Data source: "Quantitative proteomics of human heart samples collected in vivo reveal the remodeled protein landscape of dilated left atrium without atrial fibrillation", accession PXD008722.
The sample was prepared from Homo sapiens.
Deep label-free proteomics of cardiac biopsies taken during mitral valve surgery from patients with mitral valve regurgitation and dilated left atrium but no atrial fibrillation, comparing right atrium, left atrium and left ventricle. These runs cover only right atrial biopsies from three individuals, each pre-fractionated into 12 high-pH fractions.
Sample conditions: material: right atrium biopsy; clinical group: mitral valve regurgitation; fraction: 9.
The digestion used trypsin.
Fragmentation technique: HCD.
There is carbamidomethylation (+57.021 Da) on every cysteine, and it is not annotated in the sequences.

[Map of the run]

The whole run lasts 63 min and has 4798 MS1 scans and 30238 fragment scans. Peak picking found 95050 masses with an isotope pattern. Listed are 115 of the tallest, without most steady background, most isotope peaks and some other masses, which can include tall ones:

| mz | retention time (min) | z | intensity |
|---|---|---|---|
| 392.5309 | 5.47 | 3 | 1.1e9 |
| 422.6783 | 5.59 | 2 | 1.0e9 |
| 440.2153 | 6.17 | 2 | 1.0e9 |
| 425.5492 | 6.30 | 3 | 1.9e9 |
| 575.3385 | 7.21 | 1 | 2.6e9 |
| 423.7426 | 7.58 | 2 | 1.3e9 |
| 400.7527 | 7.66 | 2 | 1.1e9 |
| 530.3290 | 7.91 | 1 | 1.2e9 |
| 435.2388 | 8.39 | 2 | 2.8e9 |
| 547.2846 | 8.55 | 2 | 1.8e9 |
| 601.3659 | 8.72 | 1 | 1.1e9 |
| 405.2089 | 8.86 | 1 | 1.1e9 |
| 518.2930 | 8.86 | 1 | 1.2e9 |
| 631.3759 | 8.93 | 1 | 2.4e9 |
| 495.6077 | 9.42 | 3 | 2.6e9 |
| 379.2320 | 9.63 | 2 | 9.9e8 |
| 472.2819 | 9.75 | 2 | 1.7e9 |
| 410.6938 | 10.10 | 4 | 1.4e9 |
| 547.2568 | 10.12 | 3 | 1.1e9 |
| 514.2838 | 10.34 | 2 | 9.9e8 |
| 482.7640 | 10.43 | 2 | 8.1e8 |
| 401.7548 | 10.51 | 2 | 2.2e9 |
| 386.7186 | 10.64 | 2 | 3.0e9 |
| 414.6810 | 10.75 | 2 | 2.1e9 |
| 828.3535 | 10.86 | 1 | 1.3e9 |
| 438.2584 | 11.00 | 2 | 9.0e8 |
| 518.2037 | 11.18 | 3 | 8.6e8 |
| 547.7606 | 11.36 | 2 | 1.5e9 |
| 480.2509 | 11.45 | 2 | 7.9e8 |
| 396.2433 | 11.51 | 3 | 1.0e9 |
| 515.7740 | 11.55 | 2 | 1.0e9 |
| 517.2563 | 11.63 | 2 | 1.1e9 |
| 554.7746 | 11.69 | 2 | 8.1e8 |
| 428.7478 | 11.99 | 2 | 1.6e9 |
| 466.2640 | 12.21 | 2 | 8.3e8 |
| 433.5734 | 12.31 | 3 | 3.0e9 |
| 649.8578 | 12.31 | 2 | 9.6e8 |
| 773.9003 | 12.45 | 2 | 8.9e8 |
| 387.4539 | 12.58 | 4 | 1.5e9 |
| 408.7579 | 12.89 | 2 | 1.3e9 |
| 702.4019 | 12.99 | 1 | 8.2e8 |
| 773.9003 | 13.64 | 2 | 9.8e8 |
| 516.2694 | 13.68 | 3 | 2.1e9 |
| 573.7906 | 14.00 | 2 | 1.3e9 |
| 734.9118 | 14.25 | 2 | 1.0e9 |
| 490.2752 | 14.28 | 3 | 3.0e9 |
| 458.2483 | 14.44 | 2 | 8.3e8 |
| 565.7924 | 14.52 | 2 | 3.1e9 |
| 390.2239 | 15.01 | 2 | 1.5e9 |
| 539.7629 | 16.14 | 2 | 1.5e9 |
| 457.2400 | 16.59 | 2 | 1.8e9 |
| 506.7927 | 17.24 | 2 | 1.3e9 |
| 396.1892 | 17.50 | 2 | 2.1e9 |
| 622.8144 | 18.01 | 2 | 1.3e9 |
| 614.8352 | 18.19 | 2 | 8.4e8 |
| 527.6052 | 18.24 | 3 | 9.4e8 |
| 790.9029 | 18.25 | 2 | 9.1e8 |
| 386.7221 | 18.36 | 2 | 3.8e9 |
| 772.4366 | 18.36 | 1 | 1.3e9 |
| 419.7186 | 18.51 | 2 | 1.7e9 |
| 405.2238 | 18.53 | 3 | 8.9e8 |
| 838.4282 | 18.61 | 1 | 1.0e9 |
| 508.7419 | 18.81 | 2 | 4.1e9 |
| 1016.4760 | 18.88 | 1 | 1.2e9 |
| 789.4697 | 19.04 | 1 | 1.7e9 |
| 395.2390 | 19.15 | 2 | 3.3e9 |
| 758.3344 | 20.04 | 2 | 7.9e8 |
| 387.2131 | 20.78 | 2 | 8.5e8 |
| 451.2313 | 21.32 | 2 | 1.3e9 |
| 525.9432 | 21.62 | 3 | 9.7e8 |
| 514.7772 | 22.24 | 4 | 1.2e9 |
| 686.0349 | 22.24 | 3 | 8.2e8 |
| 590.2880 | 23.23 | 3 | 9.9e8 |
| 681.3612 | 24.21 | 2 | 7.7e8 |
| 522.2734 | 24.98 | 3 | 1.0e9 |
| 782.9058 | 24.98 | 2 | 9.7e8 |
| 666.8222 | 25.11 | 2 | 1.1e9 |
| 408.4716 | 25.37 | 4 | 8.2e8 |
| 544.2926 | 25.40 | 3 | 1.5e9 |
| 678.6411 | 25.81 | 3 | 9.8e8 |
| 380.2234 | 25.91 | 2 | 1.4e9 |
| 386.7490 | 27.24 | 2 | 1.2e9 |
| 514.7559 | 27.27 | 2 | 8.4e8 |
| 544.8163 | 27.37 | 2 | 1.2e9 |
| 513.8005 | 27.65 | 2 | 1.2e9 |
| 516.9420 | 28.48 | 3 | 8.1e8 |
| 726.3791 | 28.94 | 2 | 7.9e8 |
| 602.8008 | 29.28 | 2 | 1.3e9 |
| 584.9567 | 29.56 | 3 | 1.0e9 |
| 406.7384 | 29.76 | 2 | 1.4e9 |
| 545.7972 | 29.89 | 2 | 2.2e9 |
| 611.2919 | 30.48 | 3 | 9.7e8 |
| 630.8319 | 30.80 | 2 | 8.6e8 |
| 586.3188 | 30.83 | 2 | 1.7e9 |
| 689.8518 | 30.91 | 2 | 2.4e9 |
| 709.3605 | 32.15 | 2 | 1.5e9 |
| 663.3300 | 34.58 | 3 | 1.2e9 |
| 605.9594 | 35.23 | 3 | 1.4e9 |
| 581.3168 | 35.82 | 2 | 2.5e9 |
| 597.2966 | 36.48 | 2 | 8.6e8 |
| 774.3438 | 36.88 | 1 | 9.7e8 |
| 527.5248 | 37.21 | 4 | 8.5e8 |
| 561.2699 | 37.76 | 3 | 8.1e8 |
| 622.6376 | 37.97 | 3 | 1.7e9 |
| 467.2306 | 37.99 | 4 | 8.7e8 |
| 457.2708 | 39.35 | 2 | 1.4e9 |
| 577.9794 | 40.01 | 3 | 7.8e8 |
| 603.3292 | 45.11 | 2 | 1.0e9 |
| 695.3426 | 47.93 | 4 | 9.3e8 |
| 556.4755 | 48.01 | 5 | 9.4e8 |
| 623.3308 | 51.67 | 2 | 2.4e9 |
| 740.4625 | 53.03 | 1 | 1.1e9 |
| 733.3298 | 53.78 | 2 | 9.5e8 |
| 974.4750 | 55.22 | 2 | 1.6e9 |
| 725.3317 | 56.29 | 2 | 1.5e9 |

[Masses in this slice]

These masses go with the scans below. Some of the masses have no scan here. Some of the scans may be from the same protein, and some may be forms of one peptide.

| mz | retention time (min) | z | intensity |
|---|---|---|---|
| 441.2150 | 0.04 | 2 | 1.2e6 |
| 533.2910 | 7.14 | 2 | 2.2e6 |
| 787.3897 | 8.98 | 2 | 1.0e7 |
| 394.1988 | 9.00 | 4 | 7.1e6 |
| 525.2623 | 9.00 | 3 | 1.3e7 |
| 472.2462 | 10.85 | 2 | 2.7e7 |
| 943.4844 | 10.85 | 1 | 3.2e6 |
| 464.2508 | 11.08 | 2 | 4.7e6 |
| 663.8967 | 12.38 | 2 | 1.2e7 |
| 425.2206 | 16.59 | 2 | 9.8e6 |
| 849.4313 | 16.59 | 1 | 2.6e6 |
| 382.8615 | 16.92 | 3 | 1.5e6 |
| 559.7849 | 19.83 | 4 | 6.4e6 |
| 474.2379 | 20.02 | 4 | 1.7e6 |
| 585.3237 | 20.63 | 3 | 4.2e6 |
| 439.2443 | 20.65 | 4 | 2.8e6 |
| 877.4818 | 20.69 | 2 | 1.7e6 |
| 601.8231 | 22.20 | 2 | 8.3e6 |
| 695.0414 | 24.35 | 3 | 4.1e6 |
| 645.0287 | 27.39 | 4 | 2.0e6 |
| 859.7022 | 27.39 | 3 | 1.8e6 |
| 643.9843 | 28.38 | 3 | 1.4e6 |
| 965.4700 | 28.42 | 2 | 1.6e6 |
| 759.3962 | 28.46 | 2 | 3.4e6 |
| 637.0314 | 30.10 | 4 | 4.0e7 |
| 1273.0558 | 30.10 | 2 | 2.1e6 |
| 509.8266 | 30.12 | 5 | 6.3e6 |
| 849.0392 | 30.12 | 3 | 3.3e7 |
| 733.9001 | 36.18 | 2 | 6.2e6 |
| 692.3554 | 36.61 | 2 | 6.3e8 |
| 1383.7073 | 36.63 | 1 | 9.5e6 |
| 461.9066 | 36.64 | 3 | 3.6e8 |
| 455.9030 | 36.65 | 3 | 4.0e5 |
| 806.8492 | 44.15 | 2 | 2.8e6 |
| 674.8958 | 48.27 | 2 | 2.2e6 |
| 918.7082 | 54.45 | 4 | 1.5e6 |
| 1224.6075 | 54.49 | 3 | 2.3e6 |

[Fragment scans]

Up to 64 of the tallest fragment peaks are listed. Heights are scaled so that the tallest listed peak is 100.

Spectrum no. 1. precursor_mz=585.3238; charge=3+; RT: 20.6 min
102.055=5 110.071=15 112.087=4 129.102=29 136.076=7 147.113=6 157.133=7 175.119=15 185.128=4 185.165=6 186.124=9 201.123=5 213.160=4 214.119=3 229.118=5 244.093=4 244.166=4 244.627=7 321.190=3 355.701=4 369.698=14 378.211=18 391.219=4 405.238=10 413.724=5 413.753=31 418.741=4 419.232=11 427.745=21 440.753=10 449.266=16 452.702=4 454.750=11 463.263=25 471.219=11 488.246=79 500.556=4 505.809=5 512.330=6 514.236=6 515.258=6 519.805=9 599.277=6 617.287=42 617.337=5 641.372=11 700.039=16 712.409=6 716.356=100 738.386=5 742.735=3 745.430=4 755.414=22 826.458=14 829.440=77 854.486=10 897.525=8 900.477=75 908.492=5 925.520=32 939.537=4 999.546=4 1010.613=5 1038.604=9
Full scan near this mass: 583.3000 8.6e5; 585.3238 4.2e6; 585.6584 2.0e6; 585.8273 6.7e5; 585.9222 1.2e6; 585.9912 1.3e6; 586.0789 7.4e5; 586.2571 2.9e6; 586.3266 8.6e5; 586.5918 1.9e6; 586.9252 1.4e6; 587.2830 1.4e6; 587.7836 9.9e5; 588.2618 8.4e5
Putative peptide: RKVGAENVAIVEPSER (prob. 99%)
From: Sulfide:quinone oxidoreductase, mitochondrial (SQOR, Q9Y6N5)
Fragment matches:
  716.356 y6
  488.246 y4
  829.440 y7
  900.477 y8
  617.287 y5
  925.520 b9
  463.263 b9++
  755.414 b7
  427.745 b8++
  378.211 b7++
  175.119 y1
  369.698 b7-NH3++
  419.232 b8-NH3++
  641.372 b6
  454.750 b9-NH3++
  471.219 y4-NH3
  854.486 b8
  1038.604 b10
  519.805 b10++
  186.124 internal NV-CO
  897.525 a9
  157.133 internal AI-CO
  244.627 y4++
  599.277 y5-H2O
  185.165 internal IV-CO
  512.330 b5
  102.055 imm(E)
  201.123 internal VE-CO
  229.118 internal VE
  738.386 b7-NH3
  1010.613 a10
  908.492 b9-NH3
  185.128 internal AI
  999.546 y9
  213.160 internal IV
  244.093 internal EN
  418.741 b8-H2O++
  112.087 imm(R-NH3)
  321.190 b6++
  214.119 internal NV

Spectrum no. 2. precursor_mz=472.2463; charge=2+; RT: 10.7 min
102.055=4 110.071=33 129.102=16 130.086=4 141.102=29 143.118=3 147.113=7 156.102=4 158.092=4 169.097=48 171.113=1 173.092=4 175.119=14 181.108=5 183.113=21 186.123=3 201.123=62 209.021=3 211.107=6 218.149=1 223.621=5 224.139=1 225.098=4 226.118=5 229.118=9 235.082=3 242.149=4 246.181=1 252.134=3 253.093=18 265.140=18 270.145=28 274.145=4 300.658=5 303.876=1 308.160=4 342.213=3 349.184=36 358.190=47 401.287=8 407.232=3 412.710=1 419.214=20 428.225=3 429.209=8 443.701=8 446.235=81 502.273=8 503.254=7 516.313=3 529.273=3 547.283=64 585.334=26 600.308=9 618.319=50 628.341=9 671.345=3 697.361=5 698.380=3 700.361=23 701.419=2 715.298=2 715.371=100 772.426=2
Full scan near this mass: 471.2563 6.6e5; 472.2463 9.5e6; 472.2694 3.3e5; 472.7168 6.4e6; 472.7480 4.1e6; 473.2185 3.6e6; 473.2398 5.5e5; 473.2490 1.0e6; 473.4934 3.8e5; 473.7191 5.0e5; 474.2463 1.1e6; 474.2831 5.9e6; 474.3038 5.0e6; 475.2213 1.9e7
Putative peptide: EVPATPSSR (prob. 99%)
From: Nascent polypeptide-associated complex subunit alpha, muscle-specific form (NACA, E9PAV3)
Fragment matches:
  715.371 y7
  446.235 y4
  547.283 y5
  201.123 a2
  618.319 y6
  169.097 internal PA
  358.190 y7++
  349.184 y3
  141.102 internal PA-CO
  270.145 internal PAT
  265.140 y5-H2O++
  175.119 y1
  229.118 b2
  600.308 y6-H2O
  429.209 y4-NH3
  211.107 b2-H2O
  300.658 y6-H2O++
  223.621 y4++
  697.361 y7-H2O
  274.145 y5++
  102.055 a1
  308.160 b3-H2O
  173.092 internal AT
  158.092 y1-NH3
  252.134 internal PAT-H2O
  529.273 y5-H2O
  428.225 y4-H2O

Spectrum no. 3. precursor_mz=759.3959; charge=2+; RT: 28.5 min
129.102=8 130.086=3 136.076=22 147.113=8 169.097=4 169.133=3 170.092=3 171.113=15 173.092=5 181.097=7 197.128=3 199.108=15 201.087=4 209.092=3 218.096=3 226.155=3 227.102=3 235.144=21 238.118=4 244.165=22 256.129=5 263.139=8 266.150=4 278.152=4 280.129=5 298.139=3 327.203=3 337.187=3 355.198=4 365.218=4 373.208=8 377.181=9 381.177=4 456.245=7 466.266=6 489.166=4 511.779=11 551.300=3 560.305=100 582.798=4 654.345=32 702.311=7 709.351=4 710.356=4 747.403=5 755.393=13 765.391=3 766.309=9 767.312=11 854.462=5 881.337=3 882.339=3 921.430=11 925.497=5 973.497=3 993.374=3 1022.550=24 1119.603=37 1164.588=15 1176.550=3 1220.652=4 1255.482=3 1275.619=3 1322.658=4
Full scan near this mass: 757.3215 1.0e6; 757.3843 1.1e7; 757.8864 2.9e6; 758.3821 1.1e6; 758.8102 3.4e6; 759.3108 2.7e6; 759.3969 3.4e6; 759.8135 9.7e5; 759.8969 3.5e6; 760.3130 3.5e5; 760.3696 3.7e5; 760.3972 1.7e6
Putative peptide: EAPTPPAVTPPSPEK (prob. 95%); EAPTPPAVTPPSEPK (prob. 5%)
From: Nascent polypeptide-associated complex subunit alpha, muscle-specific form (NACA, E9PAV3)
Fragment matches under the best match:
  560.305 y11++
  1119.603 y11
  654.345 y6
  1022.550 y10
  171.113 internal AV
  199.108 internal PT
  755.393 y7
  511.779 y10++
  373.208 y3
  147.113 y1
  129.102 y1-H2O
  181.097 internal PT-H2O
  466.266 internal PPAVT
  925.497 y9
  854.462 y8
  173.092 a2
  280.129 b3-H2O
  266.150 internal PPA
  201.087 b2
  355.198 y3-H2O
  169.097 internal AP
  1220.652 y12
  381.177 b4-H2O
  365.218 internal PPAV
  298.139 b3
  227.102 internal PE
  130.086 y1-NH3
  551.300 y11-H2O++
  209.092 internal PE-H2O

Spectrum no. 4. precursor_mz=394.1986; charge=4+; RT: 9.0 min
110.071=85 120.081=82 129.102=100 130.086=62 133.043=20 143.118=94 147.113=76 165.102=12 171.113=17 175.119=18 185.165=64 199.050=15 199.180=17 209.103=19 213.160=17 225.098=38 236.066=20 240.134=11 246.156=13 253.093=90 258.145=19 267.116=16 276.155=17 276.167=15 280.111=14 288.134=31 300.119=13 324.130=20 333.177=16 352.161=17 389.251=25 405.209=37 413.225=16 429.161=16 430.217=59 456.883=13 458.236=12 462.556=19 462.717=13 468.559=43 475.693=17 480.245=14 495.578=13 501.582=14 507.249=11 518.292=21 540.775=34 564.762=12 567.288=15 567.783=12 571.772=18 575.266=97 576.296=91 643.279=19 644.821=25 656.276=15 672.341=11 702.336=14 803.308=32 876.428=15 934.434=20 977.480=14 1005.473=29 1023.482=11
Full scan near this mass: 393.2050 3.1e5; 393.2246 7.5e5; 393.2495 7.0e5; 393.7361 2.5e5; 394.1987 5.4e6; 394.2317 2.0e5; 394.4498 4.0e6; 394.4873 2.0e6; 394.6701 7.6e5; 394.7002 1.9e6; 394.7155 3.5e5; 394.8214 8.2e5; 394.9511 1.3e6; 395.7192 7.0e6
Putative peptide: AVDHATNRTQFGEK (prob. 99%)
From: Very long-chain specific acyl-CoA dehydrogenase, mitochondrial (ACADVL, P49748)
Fragment matches:
  129.102 y1-H2O
  143.118 a2
  576.296 y10++
  253.093 internal DH
  110.071 imm(H)
  120.081 imm(F)
  147.113 y1
  130.086 y1-NH3
  430.217 y11+++
  468.559 y12+++
  225.098 internal DH-CO
  540.775 y9++
  644.821 y11++
  324.130 internal DHA
  209.103 internal HA
  258.145 a3
  352.161 internal VDH
  171.113 b2
  276.155 y2
  333.177 y3
  567.288 y10-H2O++
  702.336 y12++
  480.245 y4
  501.582 y13+++
  567.783 y10-NH3++

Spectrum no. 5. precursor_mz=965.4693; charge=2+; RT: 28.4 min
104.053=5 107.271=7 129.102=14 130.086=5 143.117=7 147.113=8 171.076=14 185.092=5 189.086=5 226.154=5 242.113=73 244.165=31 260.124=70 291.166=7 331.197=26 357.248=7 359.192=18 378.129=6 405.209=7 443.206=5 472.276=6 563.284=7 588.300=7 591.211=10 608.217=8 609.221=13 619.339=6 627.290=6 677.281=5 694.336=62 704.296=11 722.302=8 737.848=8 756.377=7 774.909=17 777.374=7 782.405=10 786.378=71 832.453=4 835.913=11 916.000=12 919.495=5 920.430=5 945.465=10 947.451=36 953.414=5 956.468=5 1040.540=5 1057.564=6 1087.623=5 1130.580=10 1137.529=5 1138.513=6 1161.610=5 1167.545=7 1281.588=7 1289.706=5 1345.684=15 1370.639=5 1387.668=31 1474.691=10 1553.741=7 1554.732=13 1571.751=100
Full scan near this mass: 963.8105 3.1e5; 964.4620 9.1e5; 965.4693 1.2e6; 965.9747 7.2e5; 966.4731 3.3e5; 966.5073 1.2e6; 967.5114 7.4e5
Putative peptide: TSAVPSPCGKYYTLNGSK (prob. 99%)
From: Very long-chain specific acyl-CoA dehydrogenase, mitochondrial (ACADVL, P49748)
Fragment matches:
  1571.751 y14
  242.113 b3-H2O
  786.378 y14++
  260.124 b3
  694.336 y12++
  1387.668 y12
  331.197 a4
  359.192 b4
  171.076 b2-H2O
  129.102 y1-H2O
  1554.732 y14-NH3
  835.913 y15++
  1474.691 y13
  1130.580 y10
  782.405 y7
  945.465 y8
  147.113 y1
  737.848 y13++
  405.209 y4
  777.374 y14-H2O++
  1553.741 y14-H2O
  291.166 y3
  619.339 y6
  627.290 internal PSPCGK
  185.092 internal PS
  189.086 b2
  443.206 internal PCGK
  130.086 y1-NH3
  956.468 prec-H2O++
  1370.639 y12-NH3

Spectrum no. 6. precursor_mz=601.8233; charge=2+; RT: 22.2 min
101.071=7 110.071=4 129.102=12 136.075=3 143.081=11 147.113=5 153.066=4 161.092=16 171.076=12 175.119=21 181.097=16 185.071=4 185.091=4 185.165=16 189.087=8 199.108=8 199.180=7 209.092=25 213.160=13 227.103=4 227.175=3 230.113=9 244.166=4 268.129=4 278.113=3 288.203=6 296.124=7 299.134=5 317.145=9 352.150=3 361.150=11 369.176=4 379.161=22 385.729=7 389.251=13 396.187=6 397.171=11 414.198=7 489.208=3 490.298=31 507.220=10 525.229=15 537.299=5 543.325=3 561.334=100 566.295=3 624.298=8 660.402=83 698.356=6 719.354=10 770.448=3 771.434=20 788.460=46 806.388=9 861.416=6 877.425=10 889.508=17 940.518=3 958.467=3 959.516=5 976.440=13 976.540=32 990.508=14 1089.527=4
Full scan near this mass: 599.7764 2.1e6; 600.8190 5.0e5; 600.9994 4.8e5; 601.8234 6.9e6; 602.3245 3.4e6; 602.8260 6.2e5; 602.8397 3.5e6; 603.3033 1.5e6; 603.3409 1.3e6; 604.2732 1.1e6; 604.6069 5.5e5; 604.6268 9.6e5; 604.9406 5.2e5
Putative peptide: EPSTQVATTLR (prob. 99%)
From: Nascent polypeptide-associated complex subunit alpha, muscle-specific form (NACA, E9PAV3)
Fragment matches:
  561.334 y5
  660.402 y6
  788.460 y7
  976.540 y9
  490.298 y4
  209.092 b2-H2O
  175.119 y1
  771.434 y7-NH3
  889.508 y8
  161.092 internal ST-CO
  525.229 b5-H2O
  389.251 y3
  171.076 internal ST-H2O
  397.171 b4-H2O
  230.113 internal TQ
  317.145 internal STQ
  624.298 b6-H2O
  199.108 a2
  189.087 internal ST
  385.729 y7-H2O++
  414.198 internal PSTQ
  101.071 imm(Q)
  296.124 b3-H2O
  288.203 y2
  537.299 y10++
  299.134 internal STQ-H2O
  959.516 y9-NH3
  227.103 b2
  185.091 internal PS
  770.448 y7-H2O
  543.325 y5-H2O

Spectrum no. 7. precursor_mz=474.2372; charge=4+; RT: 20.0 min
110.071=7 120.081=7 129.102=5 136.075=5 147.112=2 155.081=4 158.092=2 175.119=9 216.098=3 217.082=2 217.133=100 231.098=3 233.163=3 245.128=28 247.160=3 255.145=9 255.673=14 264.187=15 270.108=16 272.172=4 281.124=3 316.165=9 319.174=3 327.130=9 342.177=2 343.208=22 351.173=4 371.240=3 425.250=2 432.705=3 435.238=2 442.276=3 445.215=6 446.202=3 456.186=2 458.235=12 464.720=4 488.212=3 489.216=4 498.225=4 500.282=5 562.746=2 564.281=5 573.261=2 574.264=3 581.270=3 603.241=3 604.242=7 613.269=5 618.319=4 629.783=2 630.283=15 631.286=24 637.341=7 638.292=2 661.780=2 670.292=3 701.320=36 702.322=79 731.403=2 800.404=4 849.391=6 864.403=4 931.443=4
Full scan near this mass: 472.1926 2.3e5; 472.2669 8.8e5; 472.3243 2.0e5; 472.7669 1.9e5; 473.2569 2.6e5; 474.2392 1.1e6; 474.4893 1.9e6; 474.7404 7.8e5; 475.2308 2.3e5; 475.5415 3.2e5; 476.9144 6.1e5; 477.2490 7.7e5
Putative peptide: KKNAINTEMYHEIM[Oxidation]R (prob. 90%)
From: Enoyl-CoA delta isomerase 2 (ECI2, O75521)
Fragment matches:
  458.235 prec-CH4SO++++
  175.119 y1
  637.341 y5-CH4SO
  110.071 imm(H)
  129.102 b2++
  500.282 y4-CH4SO
  613.269 y9++
  136.075 imm(Y)
  564.281 y4
  800.404 y6-CH4SO
  351.173 y5++
  498.225 y7++
  489.216 y7-H2O++
  931.443 y7-CH4SO
  864.403 y6
  319.174 y5-CH4SO++
  581.270 y9-CH4SO++
  442.276 b4
  670.292 y10++
  371.240 b3
  432.705 y6++
  435.238 y3
  661.780 y10-NH3++
  638.292 y10-CH4SO++
  425.250 b4-NH3
  158.092 y1-NH3
  562.746 y8++

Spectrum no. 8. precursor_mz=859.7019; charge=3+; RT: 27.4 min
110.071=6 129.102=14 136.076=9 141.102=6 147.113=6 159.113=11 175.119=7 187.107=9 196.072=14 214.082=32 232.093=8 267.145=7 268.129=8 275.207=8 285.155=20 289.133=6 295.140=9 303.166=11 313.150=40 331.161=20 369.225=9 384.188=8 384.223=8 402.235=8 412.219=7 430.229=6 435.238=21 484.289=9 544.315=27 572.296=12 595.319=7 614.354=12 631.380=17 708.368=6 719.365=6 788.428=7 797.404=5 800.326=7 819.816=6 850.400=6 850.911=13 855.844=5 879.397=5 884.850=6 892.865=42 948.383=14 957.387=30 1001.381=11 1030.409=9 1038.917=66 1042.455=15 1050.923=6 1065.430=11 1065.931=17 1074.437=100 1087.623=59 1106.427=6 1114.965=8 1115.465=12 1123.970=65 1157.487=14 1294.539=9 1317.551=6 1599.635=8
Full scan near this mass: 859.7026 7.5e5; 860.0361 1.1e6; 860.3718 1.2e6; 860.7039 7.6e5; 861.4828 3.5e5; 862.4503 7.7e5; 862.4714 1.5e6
Putative peptide: GSSVVAYEGQSW[Dioxidation]HDYCFHCKK (prob. 90%)
From: Isoform 5 of Four and a half LIM domains protein 1 (FHL1, Q13642-5) (or a close relative)
Fragment matches:
  1074.437 y16++
  1038.917 y15++
  1123.970 y17++
  892.865 y13++
  313.150 b4-H2O
  214.082 b3-H2O
  957.387 y14++
  435.238 y3
  331.161 b4
  1065.931 y16-NH3++
  1042.455 y7
  129.102 y1-H2O
  1157.487 y8
  948.383 y14-H2O++
  572.296 y4
  1115.465 y17-NH3++
  1065.430 y16-H2O++
  159.113 internal SV-CO
  303.166 a4
  187.107 internal SV
  1294.539 y9
  136.076 imm(Y)
  1030.409 y15-NH3++
  1599.635 y11
  402.235 a5
  232.093 b3
  275.207 y2
  1114.965 y17-H2O++
  412.219 b5-H2O
  800.326 y11++
  110.071 imm(H)
  719.365 y5
  147.113 y1
  850.400 b9
  430.229 b5
  289.133 internal CK
  879.397 y6
  855.844 y12-NH3++

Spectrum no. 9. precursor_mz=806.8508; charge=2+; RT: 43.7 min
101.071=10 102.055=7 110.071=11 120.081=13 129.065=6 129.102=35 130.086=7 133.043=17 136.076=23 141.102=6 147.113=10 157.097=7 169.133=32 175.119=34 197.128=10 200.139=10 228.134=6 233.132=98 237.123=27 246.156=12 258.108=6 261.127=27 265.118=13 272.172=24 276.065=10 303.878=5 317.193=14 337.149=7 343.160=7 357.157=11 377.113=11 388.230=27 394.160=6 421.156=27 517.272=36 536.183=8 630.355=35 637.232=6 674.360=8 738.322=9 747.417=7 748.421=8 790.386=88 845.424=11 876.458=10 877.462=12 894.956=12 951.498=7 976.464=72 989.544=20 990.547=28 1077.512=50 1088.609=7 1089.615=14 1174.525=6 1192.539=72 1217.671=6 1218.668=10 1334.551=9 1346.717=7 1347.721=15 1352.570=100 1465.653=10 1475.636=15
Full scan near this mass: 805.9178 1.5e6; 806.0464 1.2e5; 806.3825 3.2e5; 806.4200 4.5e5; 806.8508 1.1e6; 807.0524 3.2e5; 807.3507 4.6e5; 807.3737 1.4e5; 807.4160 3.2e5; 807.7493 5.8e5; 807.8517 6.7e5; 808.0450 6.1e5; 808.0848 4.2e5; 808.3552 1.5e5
Putative peptide: M[Oxidation]LCDTWCIEAAAR (prob. 99%)
From: Very long-chain specific acyl-CoA dehydrogenase, mitochondrial (ACADVL, P49748)
Fragment matches:
  1352.570 y11
  233.132 a2
  790.386 y7
  976.464 y8
  1192.539 y10
  1077.512 y9
  517.272 y5
  630.355 y6
  175.119 y1
  388.230 y4
  261.127 b2
  421.156 b3
  133.043 imm(C(cam))
  317.193 y3
  246.156 y2
  357.157 b3-CH4SO
  377.113 internal CDT
  276.065 internal CD
  1465.653 y12
  197.128 b2-CH4SO
  1334.551 y11-H2O
  536.183 b4
  343.160 internal EAAA
  102.055 imm(E)
  637.232 b5
  1174.525 y10-H2O

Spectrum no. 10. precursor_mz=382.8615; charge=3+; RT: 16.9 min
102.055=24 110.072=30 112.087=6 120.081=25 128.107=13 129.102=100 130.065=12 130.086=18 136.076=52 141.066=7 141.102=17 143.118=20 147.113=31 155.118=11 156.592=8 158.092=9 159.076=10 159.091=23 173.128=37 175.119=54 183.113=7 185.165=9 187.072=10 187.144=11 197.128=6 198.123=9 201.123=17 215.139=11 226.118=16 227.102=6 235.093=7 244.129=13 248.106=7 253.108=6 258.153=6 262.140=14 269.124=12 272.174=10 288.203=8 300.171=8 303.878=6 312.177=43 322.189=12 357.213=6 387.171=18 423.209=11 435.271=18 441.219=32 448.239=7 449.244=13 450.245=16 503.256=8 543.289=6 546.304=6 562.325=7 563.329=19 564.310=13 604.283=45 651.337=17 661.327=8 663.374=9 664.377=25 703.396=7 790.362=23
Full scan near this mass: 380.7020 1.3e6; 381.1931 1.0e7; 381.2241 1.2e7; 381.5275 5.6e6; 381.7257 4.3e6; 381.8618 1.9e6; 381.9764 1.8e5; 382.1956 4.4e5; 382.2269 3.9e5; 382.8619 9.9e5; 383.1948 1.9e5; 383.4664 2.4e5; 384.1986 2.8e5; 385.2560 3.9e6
Putative peptide: N[Deamidated]KIWYEHR (prob. 98%)
From: Isocitrate dehydrogenase [NADP], mitochondrial (IDH2, P48735)
Fragment matches:
  175.119 y1
  136.076 imm(Y)
  604.283 y4
  312.177 y2
  441.219 y3
  110.072 imm(H)
  102.055 imm(E)
  790.362 y5
  159.091 imm(W)
  387.171 y5-NH3++
  226.118 b2-H2O
  244.129 b2
  423.209 y3-H2O
  158.092 y1-NH3
  156.592 y2++
  357.213 b3
  543.289 b4
  227.102 b2-NH3
  112.087 imm(R-NH3)

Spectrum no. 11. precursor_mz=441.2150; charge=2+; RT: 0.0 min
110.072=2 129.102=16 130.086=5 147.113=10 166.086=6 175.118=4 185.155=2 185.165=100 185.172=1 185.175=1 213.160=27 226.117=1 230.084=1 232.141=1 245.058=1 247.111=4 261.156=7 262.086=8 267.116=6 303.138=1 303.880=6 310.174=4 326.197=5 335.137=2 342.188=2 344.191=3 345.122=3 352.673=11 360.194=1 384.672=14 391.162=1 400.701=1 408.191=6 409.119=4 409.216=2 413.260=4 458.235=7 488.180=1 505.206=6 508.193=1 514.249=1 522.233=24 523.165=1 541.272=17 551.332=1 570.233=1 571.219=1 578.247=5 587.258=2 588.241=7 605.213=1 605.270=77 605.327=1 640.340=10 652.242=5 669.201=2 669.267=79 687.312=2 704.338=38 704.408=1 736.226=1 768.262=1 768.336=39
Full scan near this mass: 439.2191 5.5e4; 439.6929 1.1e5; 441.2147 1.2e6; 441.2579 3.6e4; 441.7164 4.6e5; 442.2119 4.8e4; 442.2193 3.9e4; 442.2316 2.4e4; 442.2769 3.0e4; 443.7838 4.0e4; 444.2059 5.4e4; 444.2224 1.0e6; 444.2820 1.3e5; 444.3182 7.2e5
Putative peptide: IVM[Oxidation]NM[Oxidation]NK (prob. 99%)
From: Very-long-chain 3-oxoacyl-CoA reductase (HSD17B12, Q53GQ0)
Fragment matches:
  185.165 a2
  669.267 y5
  605.270 y5-CH4SO
  768.336 y6
  704.338 y6-CH4SO
  213.160 b2
  522.233 y4
  129.102 y1-H2O
  384.672 y6++
  352.673 y6-CH4SO++
  147.113 y1
  262.086 internal M[Oxidation]N
  458.235 y4-CH4SO
  261.156 y2
  408.191 y3
  505.206 y4-NH3
  130.086 y1-NH3
  652.242 y5-NH3
  247.111 internal VM[Oxidation]
  409.119 internal M[Oxidation]NM[Oxidation]
  344.191 y3-CH4SO
  335.137 y5++
  342.188 b3-H2O
  409.216 prec-CH4SO++
  360.194 b3
  508.193 internal VM[Oxidation]NM[Oxidation]
  523.165 internal M[Oxidation]NM[Oxidation]N
  391.162 y3-NH3
  303.138 y5-CH4SO++

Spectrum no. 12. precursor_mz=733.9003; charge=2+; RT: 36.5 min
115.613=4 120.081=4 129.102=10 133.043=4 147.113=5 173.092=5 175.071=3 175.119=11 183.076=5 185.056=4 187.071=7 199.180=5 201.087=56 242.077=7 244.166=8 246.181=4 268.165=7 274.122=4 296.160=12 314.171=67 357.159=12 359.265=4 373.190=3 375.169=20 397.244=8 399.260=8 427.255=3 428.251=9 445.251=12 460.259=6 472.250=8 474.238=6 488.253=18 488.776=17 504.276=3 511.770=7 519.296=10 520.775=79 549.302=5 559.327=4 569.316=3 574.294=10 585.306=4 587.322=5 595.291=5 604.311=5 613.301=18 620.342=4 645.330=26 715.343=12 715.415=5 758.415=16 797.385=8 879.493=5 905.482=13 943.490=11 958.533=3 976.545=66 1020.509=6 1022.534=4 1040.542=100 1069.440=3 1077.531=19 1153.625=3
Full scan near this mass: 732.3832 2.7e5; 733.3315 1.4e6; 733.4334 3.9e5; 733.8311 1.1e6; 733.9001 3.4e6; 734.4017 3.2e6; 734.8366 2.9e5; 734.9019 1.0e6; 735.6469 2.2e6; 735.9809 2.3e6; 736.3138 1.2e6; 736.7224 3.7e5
Putative peptide: EALIPPAM[Oxidation]TVPSPK (prob. 99%)
From: Nascent polypeptide-associated complex subunit alpha, muscle-specific form (NACA, E9PAV3)
Fragment matches:
  1040.542 y10
  520.775 y10++
  314.171 b3
  976.545 y10-CH4SO
  201.087 b2
  613.301 internal PPAM[Oxidation]TV
  488.776 y10-CH4SO++
  296.160 b3-H2O
  943.490 y9
  129.102 y1-H2O
  428.251 y4
  244.166 y2
  472.250 y9++
  399.260 a4
  511.770 y10-H2O++
  183.076 b2-H2O
  879.493 y9-CH4SO
  173.092 a2
  147.113 y1
  1022.534 y10-H2O
  427.255 b4
  1153.625 y11

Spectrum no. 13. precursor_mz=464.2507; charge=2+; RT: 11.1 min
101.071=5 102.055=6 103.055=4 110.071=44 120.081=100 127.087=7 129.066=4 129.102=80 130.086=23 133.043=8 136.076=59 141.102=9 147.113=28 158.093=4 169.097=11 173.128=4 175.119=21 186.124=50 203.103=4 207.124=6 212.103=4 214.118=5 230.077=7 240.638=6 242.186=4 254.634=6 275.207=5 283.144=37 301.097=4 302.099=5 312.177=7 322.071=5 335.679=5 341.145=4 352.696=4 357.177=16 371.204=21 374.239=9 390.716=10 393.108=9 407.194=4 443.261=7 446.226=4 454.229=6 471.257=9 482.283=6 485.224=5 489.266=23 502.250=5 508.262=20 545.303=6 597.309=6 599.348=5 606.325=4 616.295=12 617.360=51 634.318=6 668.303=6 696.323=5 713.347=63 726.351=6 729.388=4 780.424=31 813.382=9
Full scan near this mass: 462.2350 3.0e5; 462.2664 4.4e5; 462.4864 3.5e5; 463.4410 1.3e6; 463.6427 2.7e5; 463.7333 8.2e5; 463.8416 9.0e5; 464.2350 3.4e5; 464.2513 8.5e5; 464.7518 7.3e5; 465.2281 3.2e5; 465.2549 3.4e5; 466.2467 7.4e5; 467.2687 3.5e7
Putative peptide: FYKDNIK (prob. 99%)
From: Methylmalonyl-CoA mutase, mitochondrial (MMUT, P22033)
Fragment matches:
  120.081 imm(F)
  129.102 y1-H2O
  136.076 imm(Y)
  617.360 y5
  283.144 a2
  780.424 y6
  147.113 y1
  130.086 y1-NH3
  489.266 y4
  390.716 y6++
  374.239 y3
  471.257 y4-H2O
  230.077 internal DN
  668.303 b5
  599.348 y5-H2O
  242.186 y2-H2O
  407.194 internal YKD

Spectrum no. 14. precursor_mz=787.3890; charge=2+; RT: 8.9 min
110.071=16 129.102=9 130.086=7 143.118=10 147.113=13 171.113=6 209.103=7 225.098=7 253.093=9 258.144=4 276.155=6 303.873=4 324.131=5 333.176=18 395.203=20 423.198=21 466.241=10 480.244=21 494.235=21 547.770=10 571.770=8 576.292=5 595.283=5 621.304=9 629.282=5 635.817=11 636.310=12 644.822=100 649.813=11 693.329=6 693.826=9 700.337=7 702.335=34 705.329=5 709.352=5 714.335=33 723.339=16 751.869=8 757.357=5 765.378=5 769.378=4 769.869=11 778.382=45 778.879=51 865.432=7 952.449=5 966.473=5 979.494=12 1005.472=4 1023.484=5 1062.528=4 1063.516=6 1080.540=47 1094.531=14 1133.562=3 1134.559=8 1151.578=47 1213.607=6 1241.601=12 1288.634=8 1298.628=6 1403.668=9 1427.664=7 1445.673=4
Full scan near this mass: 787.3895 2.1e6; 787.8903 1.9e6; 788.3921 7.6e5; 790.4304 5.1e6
Same neutral mass as scan 4, at another charge and at about the same time. Recurring here: that scan's b2, y1, y2, y3, y4, y10++, y11++ and y12++.
Putative peptide: AVDHATNRTQFGEK (prob. 99%)
From: Very long-chain specific acyl-CoA dehydrogenase, mitochondrial (ACADVL, P49748)
Fragment matches:
  644.822 y11++
  778.879 prec-NH3++
  1080.540 y9
  1151.578 y10
  778.382 prec-H2O++
  702.335 y12++
  714.335 b13++
  423.198 b4
  494.235 b5
  480.244 y4
  395.203 a4
  333.176 y3
  110.071 imm(H)
  1094.531 b10
  147.113 y1
  979.494 y8
  636.310 y11-NH3++
  1241.601 b11
  649.813 b12++
  635.817 y11-H2O++
  547.770 b10++
  466.241 a5
  143.118 a2
  693.826 y12-NH3++
  253.093 internal DH
  129.102 y1-H2O
  1403.668 y12
  621.304 b11++
  1288.634 y11
  751.869 y13++
  1134.559 y10-NH3
  1427.664 b13
  225.098 internal DH-CO
  865.432 b8
  130.086 y1-NH3
  209.103 internal HA
  1213.607 a11
  171.113 b2
  1063.516 y9-NH3
  1298.628 b12
  693.329 y12-H2O++
  276.155 y2
  324.131 internal DHA
  595.283 b6
  966.473 b9
  709.352 y6
  576.292 y10++
  705.329 b13-H2O++
  1062.528 y9-H2O
  258.144 a3
  1133.562 y10-H2O

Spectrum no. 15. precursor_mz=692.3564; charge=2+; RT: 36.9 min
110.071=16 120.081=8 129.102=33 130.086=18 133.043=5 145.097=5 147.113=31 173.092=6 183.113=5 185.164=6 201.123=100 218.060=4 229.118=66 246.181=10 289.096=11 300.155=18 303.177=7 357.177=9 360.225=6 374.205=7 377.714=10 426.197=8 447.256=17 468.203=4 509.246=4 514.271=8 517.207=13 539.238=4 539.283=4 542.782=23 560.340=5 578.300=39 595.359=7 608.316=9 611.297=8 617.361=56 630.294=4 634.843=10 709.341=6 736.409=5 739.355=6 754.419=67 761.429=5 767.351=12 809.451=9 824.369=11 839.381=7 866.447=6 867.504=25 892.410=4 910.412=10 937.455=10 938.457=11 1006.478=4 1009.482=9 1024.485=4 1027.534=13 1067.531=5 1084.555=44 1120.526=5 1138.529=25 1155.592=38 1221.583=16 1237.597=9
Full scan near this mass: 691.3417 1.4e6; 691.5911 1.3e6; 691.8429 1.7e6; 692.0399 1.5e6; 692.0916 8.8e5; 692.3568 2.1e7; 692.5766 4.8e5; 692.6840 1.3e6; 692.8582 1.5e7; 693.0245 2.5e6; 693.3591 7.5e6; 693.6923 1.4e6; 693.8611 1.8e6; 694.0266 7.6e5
Putative peptide: DLAGCIHGLSNVK (prob. 99%)
From: Isocitrate dehydrogenase [NADP], mitochondrial (IDH2, P48735)
Fragment matches:
  201.123 a2
  754.419 y7
  229.118 b2
  617.361 y6
  1084.555 y10
  578.300 y11++
  1155.592 y11
  129.102 y1-H2O
  147.113 y1
  1138.529 b11
  867.504 y8
  542.782 y10++
  300.155 b3
  130.086 y1-NH3
  447.256 y4
  110.071 imm(H)
  1027.534 y9
  517.207 b5
  767.351 b7
  289.096 internal AGC
  824.369 b8
  938.457 b9 iso1
  937.455 b9
  377.714 y7++
  246.181 y2
  634.843 y12++
  1237.597 b12
  357.177 b4
  514.271 y9++
  739.355 a7
  360.225 y3
  560.340 y5
  133.043 imm(C(cam))
  1120.526 b11-H2O
  1067.531 y10-NH3
  736.409 y7-H2O
  1006.478 b10-H2O
  468.203 internal GCIH
  1024.485 b10
  218.060 internal GC
  630.294 b6

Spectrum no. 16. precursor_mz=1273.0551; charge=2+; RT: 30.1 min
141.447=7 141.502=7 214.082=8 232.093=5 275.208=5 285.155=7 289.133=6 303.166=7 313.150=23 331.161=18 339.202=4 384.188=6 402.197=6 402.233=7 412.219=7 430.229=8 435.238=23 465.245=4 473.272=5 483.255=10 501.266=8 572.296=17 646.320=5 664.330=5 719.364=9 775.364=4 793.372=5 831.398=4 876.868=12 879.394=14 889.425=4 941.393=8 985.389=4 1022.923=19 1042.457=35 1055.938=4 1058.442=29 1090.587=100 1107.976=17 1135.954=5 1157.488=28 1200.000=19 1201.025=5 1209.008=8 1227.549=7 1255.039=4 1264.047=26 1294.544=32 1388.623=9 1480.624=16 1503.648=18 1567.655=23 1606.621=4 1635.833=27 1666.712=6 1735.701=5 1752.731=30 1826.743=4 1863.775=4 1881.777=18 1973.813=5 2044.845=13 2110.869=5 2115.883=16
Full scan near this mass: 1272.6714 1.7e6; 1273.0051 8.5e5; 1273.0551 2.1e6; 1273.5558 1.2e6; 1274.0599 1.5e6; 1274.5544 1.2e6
Relative to scan 8, this peptide measures about 31.99 Da lighter. Shared peaks include scan 8's y2, y3, y4, y5, y6, y7, y8 and y9. Moved by the same mass, divided by the ion's charge: that scan's y11 to 1567.655, y13++ to 876.868, y14++ to 941.393, y15++ to 1022.923, y16++ to 1058.442.
Putative peptide: GSSVVAYEGQSWHDYCFHCKK (prob. 99%)
From: Isoform 5 of Four and a half LIM domains protein 1 (FHL1, Q13642-5) (or a close relative)
Fragment matches:
  1042.457 y7
  1294.544 y9
  1752.731 y13
  1058.442 y16++
  1157.488 y8
  1264.047 prec-H2O++
  1567.655 y11
  435.238 y3
  313.150 b4-H2O
  1200.000 b20++
  1022.923 y15++
  331.161 b4
  1503.648 b14
  1881.777 y14
  572.296 y4
  1107.976 y17++
  1480.624 y10
  2115.883 y16
  879.394 y6
  2044.845 y15
  876.868 y13++
  483.255 b6-H2O
  1388.623 b13
  719.364 y5
  941.393 y14++
  430.229 b5
  501.266 b6
  214.082 b3-H2O
  412.219 b5-H2O
  402.233 a5
  303.166 a4
  289.133 internal CK
  1666.712 b15
  1135.954 b19++
  2110.869 b18
  232.093 b3
  1735.701 y13-NH3
  1201.025 y19++
  793.372 b8
  664.330 b7
  275.208 y2
  646.320 b7-H2O
  1973.813 b17
  473.272 a6
  1863.775 y14-H2O
  775.364 b8-H2O
  1055.938 b18++
  1826.743 b16

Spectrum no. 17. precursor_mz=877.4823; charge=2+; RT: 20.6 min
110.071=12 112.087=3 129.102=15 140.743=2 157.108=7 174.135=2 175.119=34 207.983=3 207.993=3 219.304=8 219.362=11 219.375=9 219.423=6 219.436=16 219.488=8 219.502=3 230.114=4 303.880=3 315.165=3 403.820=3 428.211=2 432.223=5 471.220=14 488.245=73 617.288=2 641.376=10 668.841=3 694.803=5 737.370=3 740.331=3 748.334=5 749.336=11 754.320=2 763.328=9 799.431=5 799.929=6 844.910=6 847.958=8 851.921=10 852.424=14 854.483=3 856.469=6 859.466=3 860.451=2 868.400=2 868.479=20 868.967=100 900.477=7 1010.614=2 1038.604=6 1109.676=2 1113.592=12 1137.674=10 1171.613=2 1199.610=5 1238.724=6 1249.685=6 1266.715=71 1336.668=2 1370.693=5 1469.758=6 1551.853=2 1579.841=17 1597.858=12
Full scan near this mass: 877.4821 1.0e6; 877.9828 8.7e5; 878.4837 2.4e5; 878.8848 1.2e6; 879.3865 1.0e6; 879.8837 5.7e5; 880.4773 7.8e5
The same neutral mass as scan 1, at another charge and at about the same time. Recurring here: scan 1's b6, b8, b10, y1, y4, y5 and y8.
Putative peptide: RKVGAENVAIVEPSER (prob. 99%)
From: Sulfide:quinone oxidoreductase, mitochondrial (SQOR, Q9Y6N5)
Fragment matches:
  868.967 prec-NH3++
  488.245 y4
  1266.715 b12
  175.119 y1
  868.479 prec-H2O++
  1579.841 b15
  471.220 y4-NH3
  1113.592 y10
  1597.858 y15
  641.376 b6
  1137.674 b11
  157.108 y1-H2O
  900.477 y8
  1038.604 b10
  1469.758 y14
  1249.685 b12-NH3
  799.929 y15++ iso1
  1238.724 a12
  1370.693 y13
  799.431 y15++
  112.087 imm(R-NH3)
  854.483 b8
  1010.614 a10
  617.288 y5
  1109.676 a11
  1551.853 a15

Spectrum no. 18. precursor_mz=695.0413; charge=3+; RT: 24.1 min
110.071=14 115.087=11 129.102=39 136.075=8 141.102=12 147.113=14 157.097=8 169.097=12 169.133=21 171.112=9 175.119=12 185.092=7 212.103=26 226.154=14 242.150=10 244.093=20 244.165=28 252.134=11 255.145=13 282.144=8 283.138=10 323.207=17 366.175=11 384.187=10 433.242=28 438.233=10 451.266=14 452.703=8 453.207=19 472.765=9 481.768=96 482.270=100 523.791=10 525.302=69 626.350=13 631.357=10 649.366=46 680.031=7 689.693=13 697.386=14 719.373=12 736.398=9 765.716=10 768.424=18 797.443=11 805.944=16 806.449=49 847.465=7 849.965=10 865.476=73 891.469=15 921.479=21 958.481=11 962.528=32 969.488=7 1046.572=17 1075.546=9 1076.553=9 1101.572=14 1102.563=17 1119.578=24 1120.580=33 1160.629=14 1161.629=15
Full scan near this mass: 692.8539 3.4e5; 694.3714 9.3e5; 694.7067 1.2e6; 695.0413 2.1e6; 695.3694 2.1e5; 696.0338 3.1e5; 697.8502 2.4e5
Putative peptide: GGPATSPPKGAPTPPAATPPSPK as its M+2 isotope (prob. 98%)
From: Nascent polypeptide-associated complex subunit alpha, muscle-specific form (NACA, E9PAV3)
Fragment matches:
  482.270 y10++ iso1
  481.768 y10++
  865.476 y9
  525.302 y5
  806.449 y17++ iso1
  129.102 y1-H2O
  1120.580 b13 iso1
  962.528 y10
  433.242 y9++
  244.165 y2
  212.103 b3
  1119.578 b13
  921.479 b11
  453.207 b6-H2O
  768.424 y8
  323.207 internal PPK
  805.944 y17++
  1161.629 y12 iso1
  891.469 y19-NH3++
  697.386 y7
  1101.572 b13-H2O
  1160.629 y12
  226.154 y2-H2O
  451.266 internal PPKGA
  147.113 y1
  626.350 y6
  255.145 a4
  169.097 internal PA
  141.102 internal PA-CO
  719.373 b17-H2O++
  366.175 b5-H2O
  438.233 internal PPAAT
  283.138 b4
  384.187 b5
  472.765 y10-H2O++
  282.144 internal SPP
  157.097 y3-H2O++
  185.092 internal SP
  847.465 y9-H2O

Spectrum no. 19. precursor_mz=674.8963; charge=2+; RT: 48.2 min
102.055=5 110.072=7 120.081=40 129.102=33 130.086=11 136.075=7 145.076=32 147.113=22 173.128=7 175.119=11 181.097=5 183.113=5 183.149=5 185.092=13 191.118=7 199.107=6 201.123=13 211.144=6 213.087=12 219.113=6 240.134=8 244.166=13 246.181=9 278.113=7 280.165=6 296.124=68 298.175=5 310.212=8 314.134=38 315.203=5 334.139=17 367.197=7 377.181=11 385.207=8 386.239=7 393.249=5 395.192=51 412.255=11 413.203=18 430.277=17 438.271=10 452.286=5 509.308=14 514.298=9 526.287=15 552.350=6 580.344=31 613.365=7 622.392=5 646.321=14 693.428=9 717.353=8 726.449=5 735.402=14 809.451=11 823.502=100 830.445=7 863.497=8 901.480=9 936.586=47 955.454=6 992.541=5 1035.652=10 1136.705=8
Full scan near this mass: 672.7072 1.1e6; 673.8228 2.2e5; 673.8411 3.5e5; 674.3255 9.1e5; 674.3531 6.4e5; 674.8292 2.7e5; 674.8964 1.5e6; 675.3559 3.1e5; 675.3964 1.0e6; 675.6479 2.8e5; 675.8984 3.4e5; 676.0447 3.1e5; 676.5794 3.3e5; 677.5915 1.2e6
Putative peptide: DPTVLPLVQAAPK (prob. 99%)
From: Nascent polypeptide-associated complex subunit alpha, muscle-specific form (NACA, E9PAV3)
Fragment matches:
  823.502 y8
  296.124 b3-H2O
  395.192 b4-H2O
  936.586 y9
  314.134 b3
  129.102 y1-H2O
  580.344 internal PLVQAA
  147.113 y1
  413.203 b4
  526.287 b5
  509.308 internal PLVQA
  185.092 a2
  201.123 internal TV
  244.166 y2
  213.087 b2
  412.255 y8++
  130.086 y1-NH3
  438.271 internal PLVQ
  1035.652 y10
  514.298 y5
  385.207 a4
  310.212 internal VLP
  1136.705 y11
  240.134 internal AAP
  386.239 y4
  173.128 internal TV-CO
  613.365 y6
  211.144 internal LP
  199.107 internal PT
  183.113 internal TV-H2O
  298.175 y3-NH3
  726.449 y7
  183.149 internal LP-CO
  181.097 internal PT-H2O
  315.203 y3

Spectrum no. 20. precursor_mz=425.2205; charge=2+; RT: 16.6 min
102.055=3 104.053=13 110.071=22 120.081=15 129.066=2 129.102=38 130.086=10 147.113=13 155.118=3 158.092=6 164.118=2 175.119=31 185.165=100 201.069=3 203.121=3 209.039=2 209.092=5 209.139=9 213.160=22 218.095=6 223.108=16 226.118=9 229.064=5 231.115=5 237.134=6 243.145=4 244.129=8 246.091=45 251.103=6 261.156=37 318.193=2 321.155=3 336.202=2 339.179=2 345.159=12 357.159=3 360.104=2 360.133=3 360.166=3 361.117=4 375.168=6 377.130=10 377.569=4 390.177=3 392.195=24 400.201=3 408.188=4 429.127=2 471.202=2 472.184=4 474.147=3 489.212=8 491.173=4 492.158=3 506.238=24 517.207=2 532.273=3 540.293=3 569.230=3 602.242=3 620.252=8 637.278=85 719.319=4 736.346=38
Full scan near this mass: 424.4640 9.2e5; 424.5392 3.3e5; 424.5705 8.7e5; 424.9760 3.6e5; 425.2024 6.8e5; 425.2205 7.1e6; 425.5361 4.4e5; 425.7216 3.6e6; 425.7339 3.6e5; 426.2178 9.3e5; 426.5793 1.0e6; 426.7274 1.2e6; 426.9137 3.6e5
Compared with scan 11, this peptide measures about 31.99 Da lighter. Recurring here: that scan's b2, y1 and y2. Shifted by that mass: that scan's y5 to 637.278, y6 to 736.346.
Putative peptide: IVMNMNK (prob. 99%)
From: Very-long-chain 3-oxoacyl-CoA reductase (HSD17B12, Q53GQ0)
Fragment matches:
  185.165 a2
  637.278 y5
  246.091 internal MN
  736.346 y6
  129.102 y1-H2O
  261.156 y2
  392.195 y3
  506.238 y4
  213.160 b2
  104.053 imm(M)
  147.113 y1
  345.159 internal VMN
  377.130 internal MNM
  130.086 y1-NH3
  489.212 y4-NH3
  244.129 y2-NH3
  620.252 y5-NH3
  218.095 internal MN-CO
  375.168 y3-NH3
  231.115 internal VM
  491.173 internal MNMN
  719.319 y6-NH3
  243.145 y2-H2O
  203.121 internal VM-CO
  360.133 internal NMN
  360.166 y6-NH3++

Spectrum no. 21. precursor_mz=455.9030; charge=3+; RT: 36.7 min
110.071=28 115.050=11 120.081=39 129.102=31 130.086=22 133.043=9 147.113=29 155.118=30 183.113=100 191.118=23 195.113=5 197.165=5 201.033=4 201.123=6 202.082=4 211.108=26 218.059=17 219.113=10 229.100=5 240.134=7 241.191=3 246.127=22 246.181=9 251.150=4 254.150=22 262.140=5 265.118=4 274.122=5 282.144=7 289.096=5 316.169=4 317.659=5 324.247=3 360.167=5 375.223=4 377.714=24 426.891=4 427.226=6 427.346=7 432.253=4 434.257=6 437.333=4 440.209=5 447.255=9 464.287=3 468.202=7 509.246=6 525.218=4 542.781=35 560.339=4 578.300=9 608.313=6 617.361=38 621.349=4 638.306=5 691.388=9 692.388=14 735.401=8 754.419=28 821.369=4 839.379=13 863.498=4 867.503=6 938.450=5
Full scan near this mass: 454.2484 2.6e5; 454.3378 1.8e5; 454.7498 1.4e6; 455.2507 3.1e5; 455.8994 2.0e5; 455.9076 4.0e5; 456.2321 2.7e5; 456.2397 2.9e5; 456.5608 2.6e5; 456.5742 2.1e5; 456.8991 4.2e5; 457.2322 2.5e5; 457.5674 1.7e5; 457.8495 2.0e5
Against scan 15, the neutral mass is about 18.01 Da lighter. The peaks in common include scan 15's y4, y5, y6, y7, y7++, y8, y10++ and y11++. Shifted by that mass: scan 15's b2 to 211.108, b3 to 282.144.
Putative peptide: D[Dehydrated]LAGCIHGLSNVK (prob. 90%)
From: Isocitrate dehydrogenase [NADP], mitochondrial (IDH2, P48735)
Fragment matches:
  183.113 a2
  617.361 y6
  542.781 y10++
  129.102 y1-H2O
  147.113 y1
  110.071 imm(H)
  754.419 y7
  211.108 b2
  377.714 y7++
  254.150 a3
  130.086 y1-NH3
  246.127 internal CI-CO
  218.059 internal GC
  133.043 imm(C(cam))
  578.300 y11++
  246.181 y2
  447.255 y4
  468.202 internal GCIH
  282.144 b3
  867.503 y8
  434.257 y8++
  201.123 internal LS
  289.096 internal AGC
  274.122 internal CI
  202.082 internal SN
  560.339 y5
  251.150 internal IH

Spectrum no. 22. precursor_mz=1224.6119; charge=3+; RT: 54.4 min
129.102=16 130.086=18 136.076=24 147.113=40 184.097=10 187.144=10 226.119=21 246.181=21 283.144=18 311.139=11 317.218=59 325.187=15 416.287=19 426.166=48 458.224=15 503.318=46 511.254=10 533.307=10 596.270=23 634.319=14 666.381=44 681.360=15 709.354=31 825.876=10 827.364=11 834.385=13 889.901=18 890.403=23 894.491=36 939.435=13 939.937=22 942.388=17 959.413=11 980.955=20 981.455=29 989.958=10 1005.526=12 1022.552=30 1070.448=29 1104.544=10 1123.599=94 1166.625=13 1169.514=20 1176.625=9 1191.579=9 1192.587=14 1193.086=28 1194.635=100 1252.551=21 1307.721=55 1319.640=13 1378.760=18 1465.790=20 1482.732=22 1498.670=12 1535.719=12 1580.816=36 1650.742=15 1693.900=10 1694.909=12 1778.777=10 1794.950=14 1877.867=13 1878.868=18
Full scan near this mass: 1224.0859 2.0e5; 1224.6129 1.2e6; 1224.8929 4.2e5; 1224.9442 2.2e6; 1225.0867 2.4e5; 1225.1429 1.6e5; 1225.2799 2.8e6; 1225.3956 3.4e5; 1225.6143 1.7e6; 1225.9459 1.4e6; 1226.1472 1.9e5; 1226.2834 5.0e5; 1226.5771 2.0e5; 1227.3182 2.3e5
Putative peptide: YFDLGLPNRDQTDDQVTIDSALATQK[Succinyl]YSVAVK (prob. 90%)
From: Isocitrate dehydrogenase [NADP], mitochondrial (IDH2, P48735)
Fragment matches:
  1194.635 y10
  1123.599 y9
  317.218 y3
  1307.721 y11
  426.166 b3
  503.318 y5
  666.381 y6
  147.113 y1
  894.491 y7
  1580.816 y14
  709.354 b6
  1022.552 y8
  981.455 b17-NH3++
  136.076 imm(Y)
  890.403 b15++ iso1
  596.270 b5
  939.937 b16++ iso1
  246.181 y2
  1465.790 y13
  980.955 b17-H2O++
  416.287 y4
  1378.760 y12
  130.086 y1-NH3
  283.144 a2
  889.901 b15++
  1878.868 b16 iso1
  129.102 y1-H2O
  681.360 a6
  458.224 internal TQK[Succinyl]
  1650.742 b14
  325.187 internal LPN
  1794.950 y16
  1192.587 b10 iso1
  939.435 b16++
  1877.867 b16
  1319.640 b11
  1535.719 b13
  1005.526 y8-NH3
  1694.909 y15 iso1
  311.139 b2
  989.958 b17++
  1693.900 y15
  825.876 b14++
  1176.625 y10-H2O
  1191.579 b10

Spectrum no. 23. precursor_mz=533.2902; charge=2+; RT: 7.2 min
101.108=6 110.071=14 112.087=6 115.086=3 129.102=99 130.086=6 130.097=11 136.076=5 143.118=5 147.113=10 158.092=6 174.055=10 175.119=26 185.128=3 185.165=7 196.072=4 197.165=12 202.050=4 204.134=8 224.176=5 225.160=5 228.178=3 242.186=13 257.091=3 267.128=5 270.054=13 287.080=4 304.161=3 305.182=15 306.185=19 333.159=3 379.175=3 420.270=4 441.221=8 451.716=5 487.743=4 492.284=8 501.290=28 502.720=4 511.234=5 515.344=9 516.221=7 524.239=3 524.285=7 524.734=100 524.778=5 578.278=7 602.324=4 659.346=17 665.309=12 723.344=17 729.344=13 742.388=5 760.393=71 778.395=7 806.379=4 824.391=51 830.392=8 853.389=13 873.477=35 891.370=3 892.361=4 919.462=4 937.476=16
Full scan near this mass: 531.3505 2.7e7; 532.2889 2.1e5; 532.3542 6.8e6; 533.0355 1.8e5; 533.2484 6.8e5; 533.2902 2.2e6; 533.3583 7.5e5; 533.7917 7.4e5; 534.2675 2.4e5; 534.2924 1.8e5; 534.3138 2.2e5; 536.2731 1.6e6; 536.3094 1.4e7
Putative peptide: KLTGSTVGM[Oxidation]R (prob. 99%)
From: Diphosphomevalonate decarboxylase (MVD, P53602)
Fragment matches:
  760.393 y8-CH4SO
  824.391 y8
  873.477 y9-CH4SO
  501.290 prec-CH4SO++
  175.119 y1
  659.346 y7-CH4SO
  723.344 y7
  937.476 y9
  242.186 b2
  524.285 prec-H2O++
  101.108 a1
  112.087 imm(R-NH3)
  158.092 y1-NH3
  224.176 b2-H2O
  225.160 b2-NH3
  524.778 prec-NH3++
  602.324 y6-CH4SO
  919.462 y9-H2O
  806.379 y8-H2O
  379.175 y3

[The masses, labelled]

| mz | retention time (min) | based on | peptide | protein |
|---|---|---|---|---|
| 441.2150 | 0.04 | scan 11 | IVM[Oxidation]NM[Oxidation]NK | HSD17B12 |
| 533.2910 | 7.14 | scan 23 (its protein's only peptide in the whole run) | KLTGSTVGM[Oxidation]R | MVD (rests on one peptide) |
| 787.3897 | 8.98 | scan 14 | AVDHATNRTQFGEK | ACADVL |
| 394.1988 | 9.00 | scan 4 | AVDHATNRTQFGEK | ACADVL |
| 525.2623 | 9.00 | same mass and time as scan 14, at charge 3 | AVDHATNRTQFGEK | ACADVL |
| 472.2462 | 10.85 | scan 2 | EVPATPSSR | NACA |
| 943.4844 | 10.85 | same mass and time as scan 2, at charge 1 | EVPATPSSR | NACA |
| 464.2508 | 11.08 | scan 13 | FYKDNIK | MMUT |
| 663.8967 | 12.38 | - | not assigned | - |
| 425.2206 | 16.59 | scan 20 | IVMNMNK | HSD17B12 |
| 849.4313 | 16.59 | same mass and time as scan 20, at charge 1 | IVMNMNK | HSD17B12 |
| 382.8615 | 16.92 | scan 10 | N[Deamidated]KIWYEHR | IDH2 |
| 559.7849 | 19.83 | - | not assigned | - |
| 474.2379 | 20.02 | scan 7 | KKNAINTEMYHEIM[Oxidation]R | ECI2 |
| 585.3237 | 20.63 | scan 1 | RKVGAENVAIVEPSER | SQOR |
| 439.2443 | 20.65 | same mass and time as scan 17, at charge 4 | RKVGAENVAIVEPSER | SQOR |
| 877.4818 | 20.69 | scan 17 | RKVGAENVAIVEPSER | SQOR |
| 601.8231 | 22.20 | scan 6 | EPSTQVATTLR | NACA |
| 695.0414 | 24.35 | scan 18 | GGPATSPPKGAPTPPAATPPSPK as its M+2 isotope | NACA |
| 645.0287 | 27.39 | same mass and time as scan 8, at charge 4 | GSSVVAYEGQSW[Dioxidation]HDYCFHCKK | FHL1 (or a close relative) |
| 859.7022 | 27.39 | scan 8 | GSSVVAYEGQSW[Dioxidation]HDYCFHCKK | FHL1 (or a close relative) |
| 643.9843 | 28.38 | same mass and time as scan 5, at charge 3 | TSAVPSPCGKYYTLNGSK | ACADVL |
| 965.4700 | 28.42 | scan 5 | TSAVPSPCGKYYTLNGSK | ACADVL |
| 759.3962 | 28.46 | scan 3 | EAPTPPAVTPPSPEK | NACA |
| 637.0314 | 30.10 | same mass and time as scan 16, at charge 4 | GSSVVAYEGQSWHDYCFHCKK | FHL1 (or a close relative) |
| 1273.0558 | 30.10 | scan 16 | GSSVVAYEGQSWHDYCFHCKK | FHL1 (or a close relative) |
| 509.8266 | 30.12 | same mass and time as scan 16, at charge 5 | GSSVVAYEGQSWHDYCFHCKK | FHL1 (or a close relative) |
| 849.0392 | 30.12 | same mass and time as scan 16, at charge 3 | GSSVVAYEGQSWHDYCFHCKK | FHL1 (or a close relative) |
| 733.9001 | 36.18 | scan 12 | EALIPPAM[Oxidation]TVPSPK | NACA |
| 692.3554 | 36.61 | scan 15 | DLAGCIHGLSNVK | IDH2 |
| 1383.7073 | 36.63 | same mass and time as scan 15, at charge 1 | DLAGCIHGLSNVK | IDH2 |
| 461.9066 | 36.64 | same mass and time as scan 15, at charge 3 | DLAGCIHGLSNVK | IDH2 |
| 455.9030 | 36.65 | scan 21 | D[Dehydrated]LAGCIHGLSNVK | IDH2 |
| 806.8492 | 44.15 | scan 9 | M[Oxidation]LCDTWCIEAAAR | ACADVL |
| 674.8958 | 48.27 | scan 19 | DPTVLPLVQAAPK | NACA |
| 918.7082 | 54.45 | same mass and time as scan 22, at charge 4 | YFDLGLPNRDQTDDQVTIDSALATQK[Succinyl]YSVAVK | IDH2 |
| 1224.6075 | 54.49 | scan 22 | YFDLGLPNRDQTDDQVTIDSALATQK[Succinyl]YSVAVK | IDH2 |

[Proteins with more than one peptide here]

- Scans 2, 3, 6, 12, 18 and 19: 6 peptides of Nascent polypeptide-associated complex subunit alpha, muscle-specific form (NACA, E9PAV3). These scans cover residues 492-502, 556-568, 1299-1321, 1515-1523, 1546-1559 and 1612-1626 of its 2078 residues.
- Scans 4, 5, 9 and 14: 3 peptides of Very long-chain specific acyl-CoA dehydrogenase, mitochondrial (ACADVL, P49748). These scans cover residues 230-247, 359-372 and 601-613 of its 655 residues.
- Scans 10, 15, 21 and 22: 3 peptides of Isocitrate dehydrogenase [NADP], mitochondrial (IDH2, P48735). These scans cover residues 81-112, 281-288 and 414-426 of its 452 residues.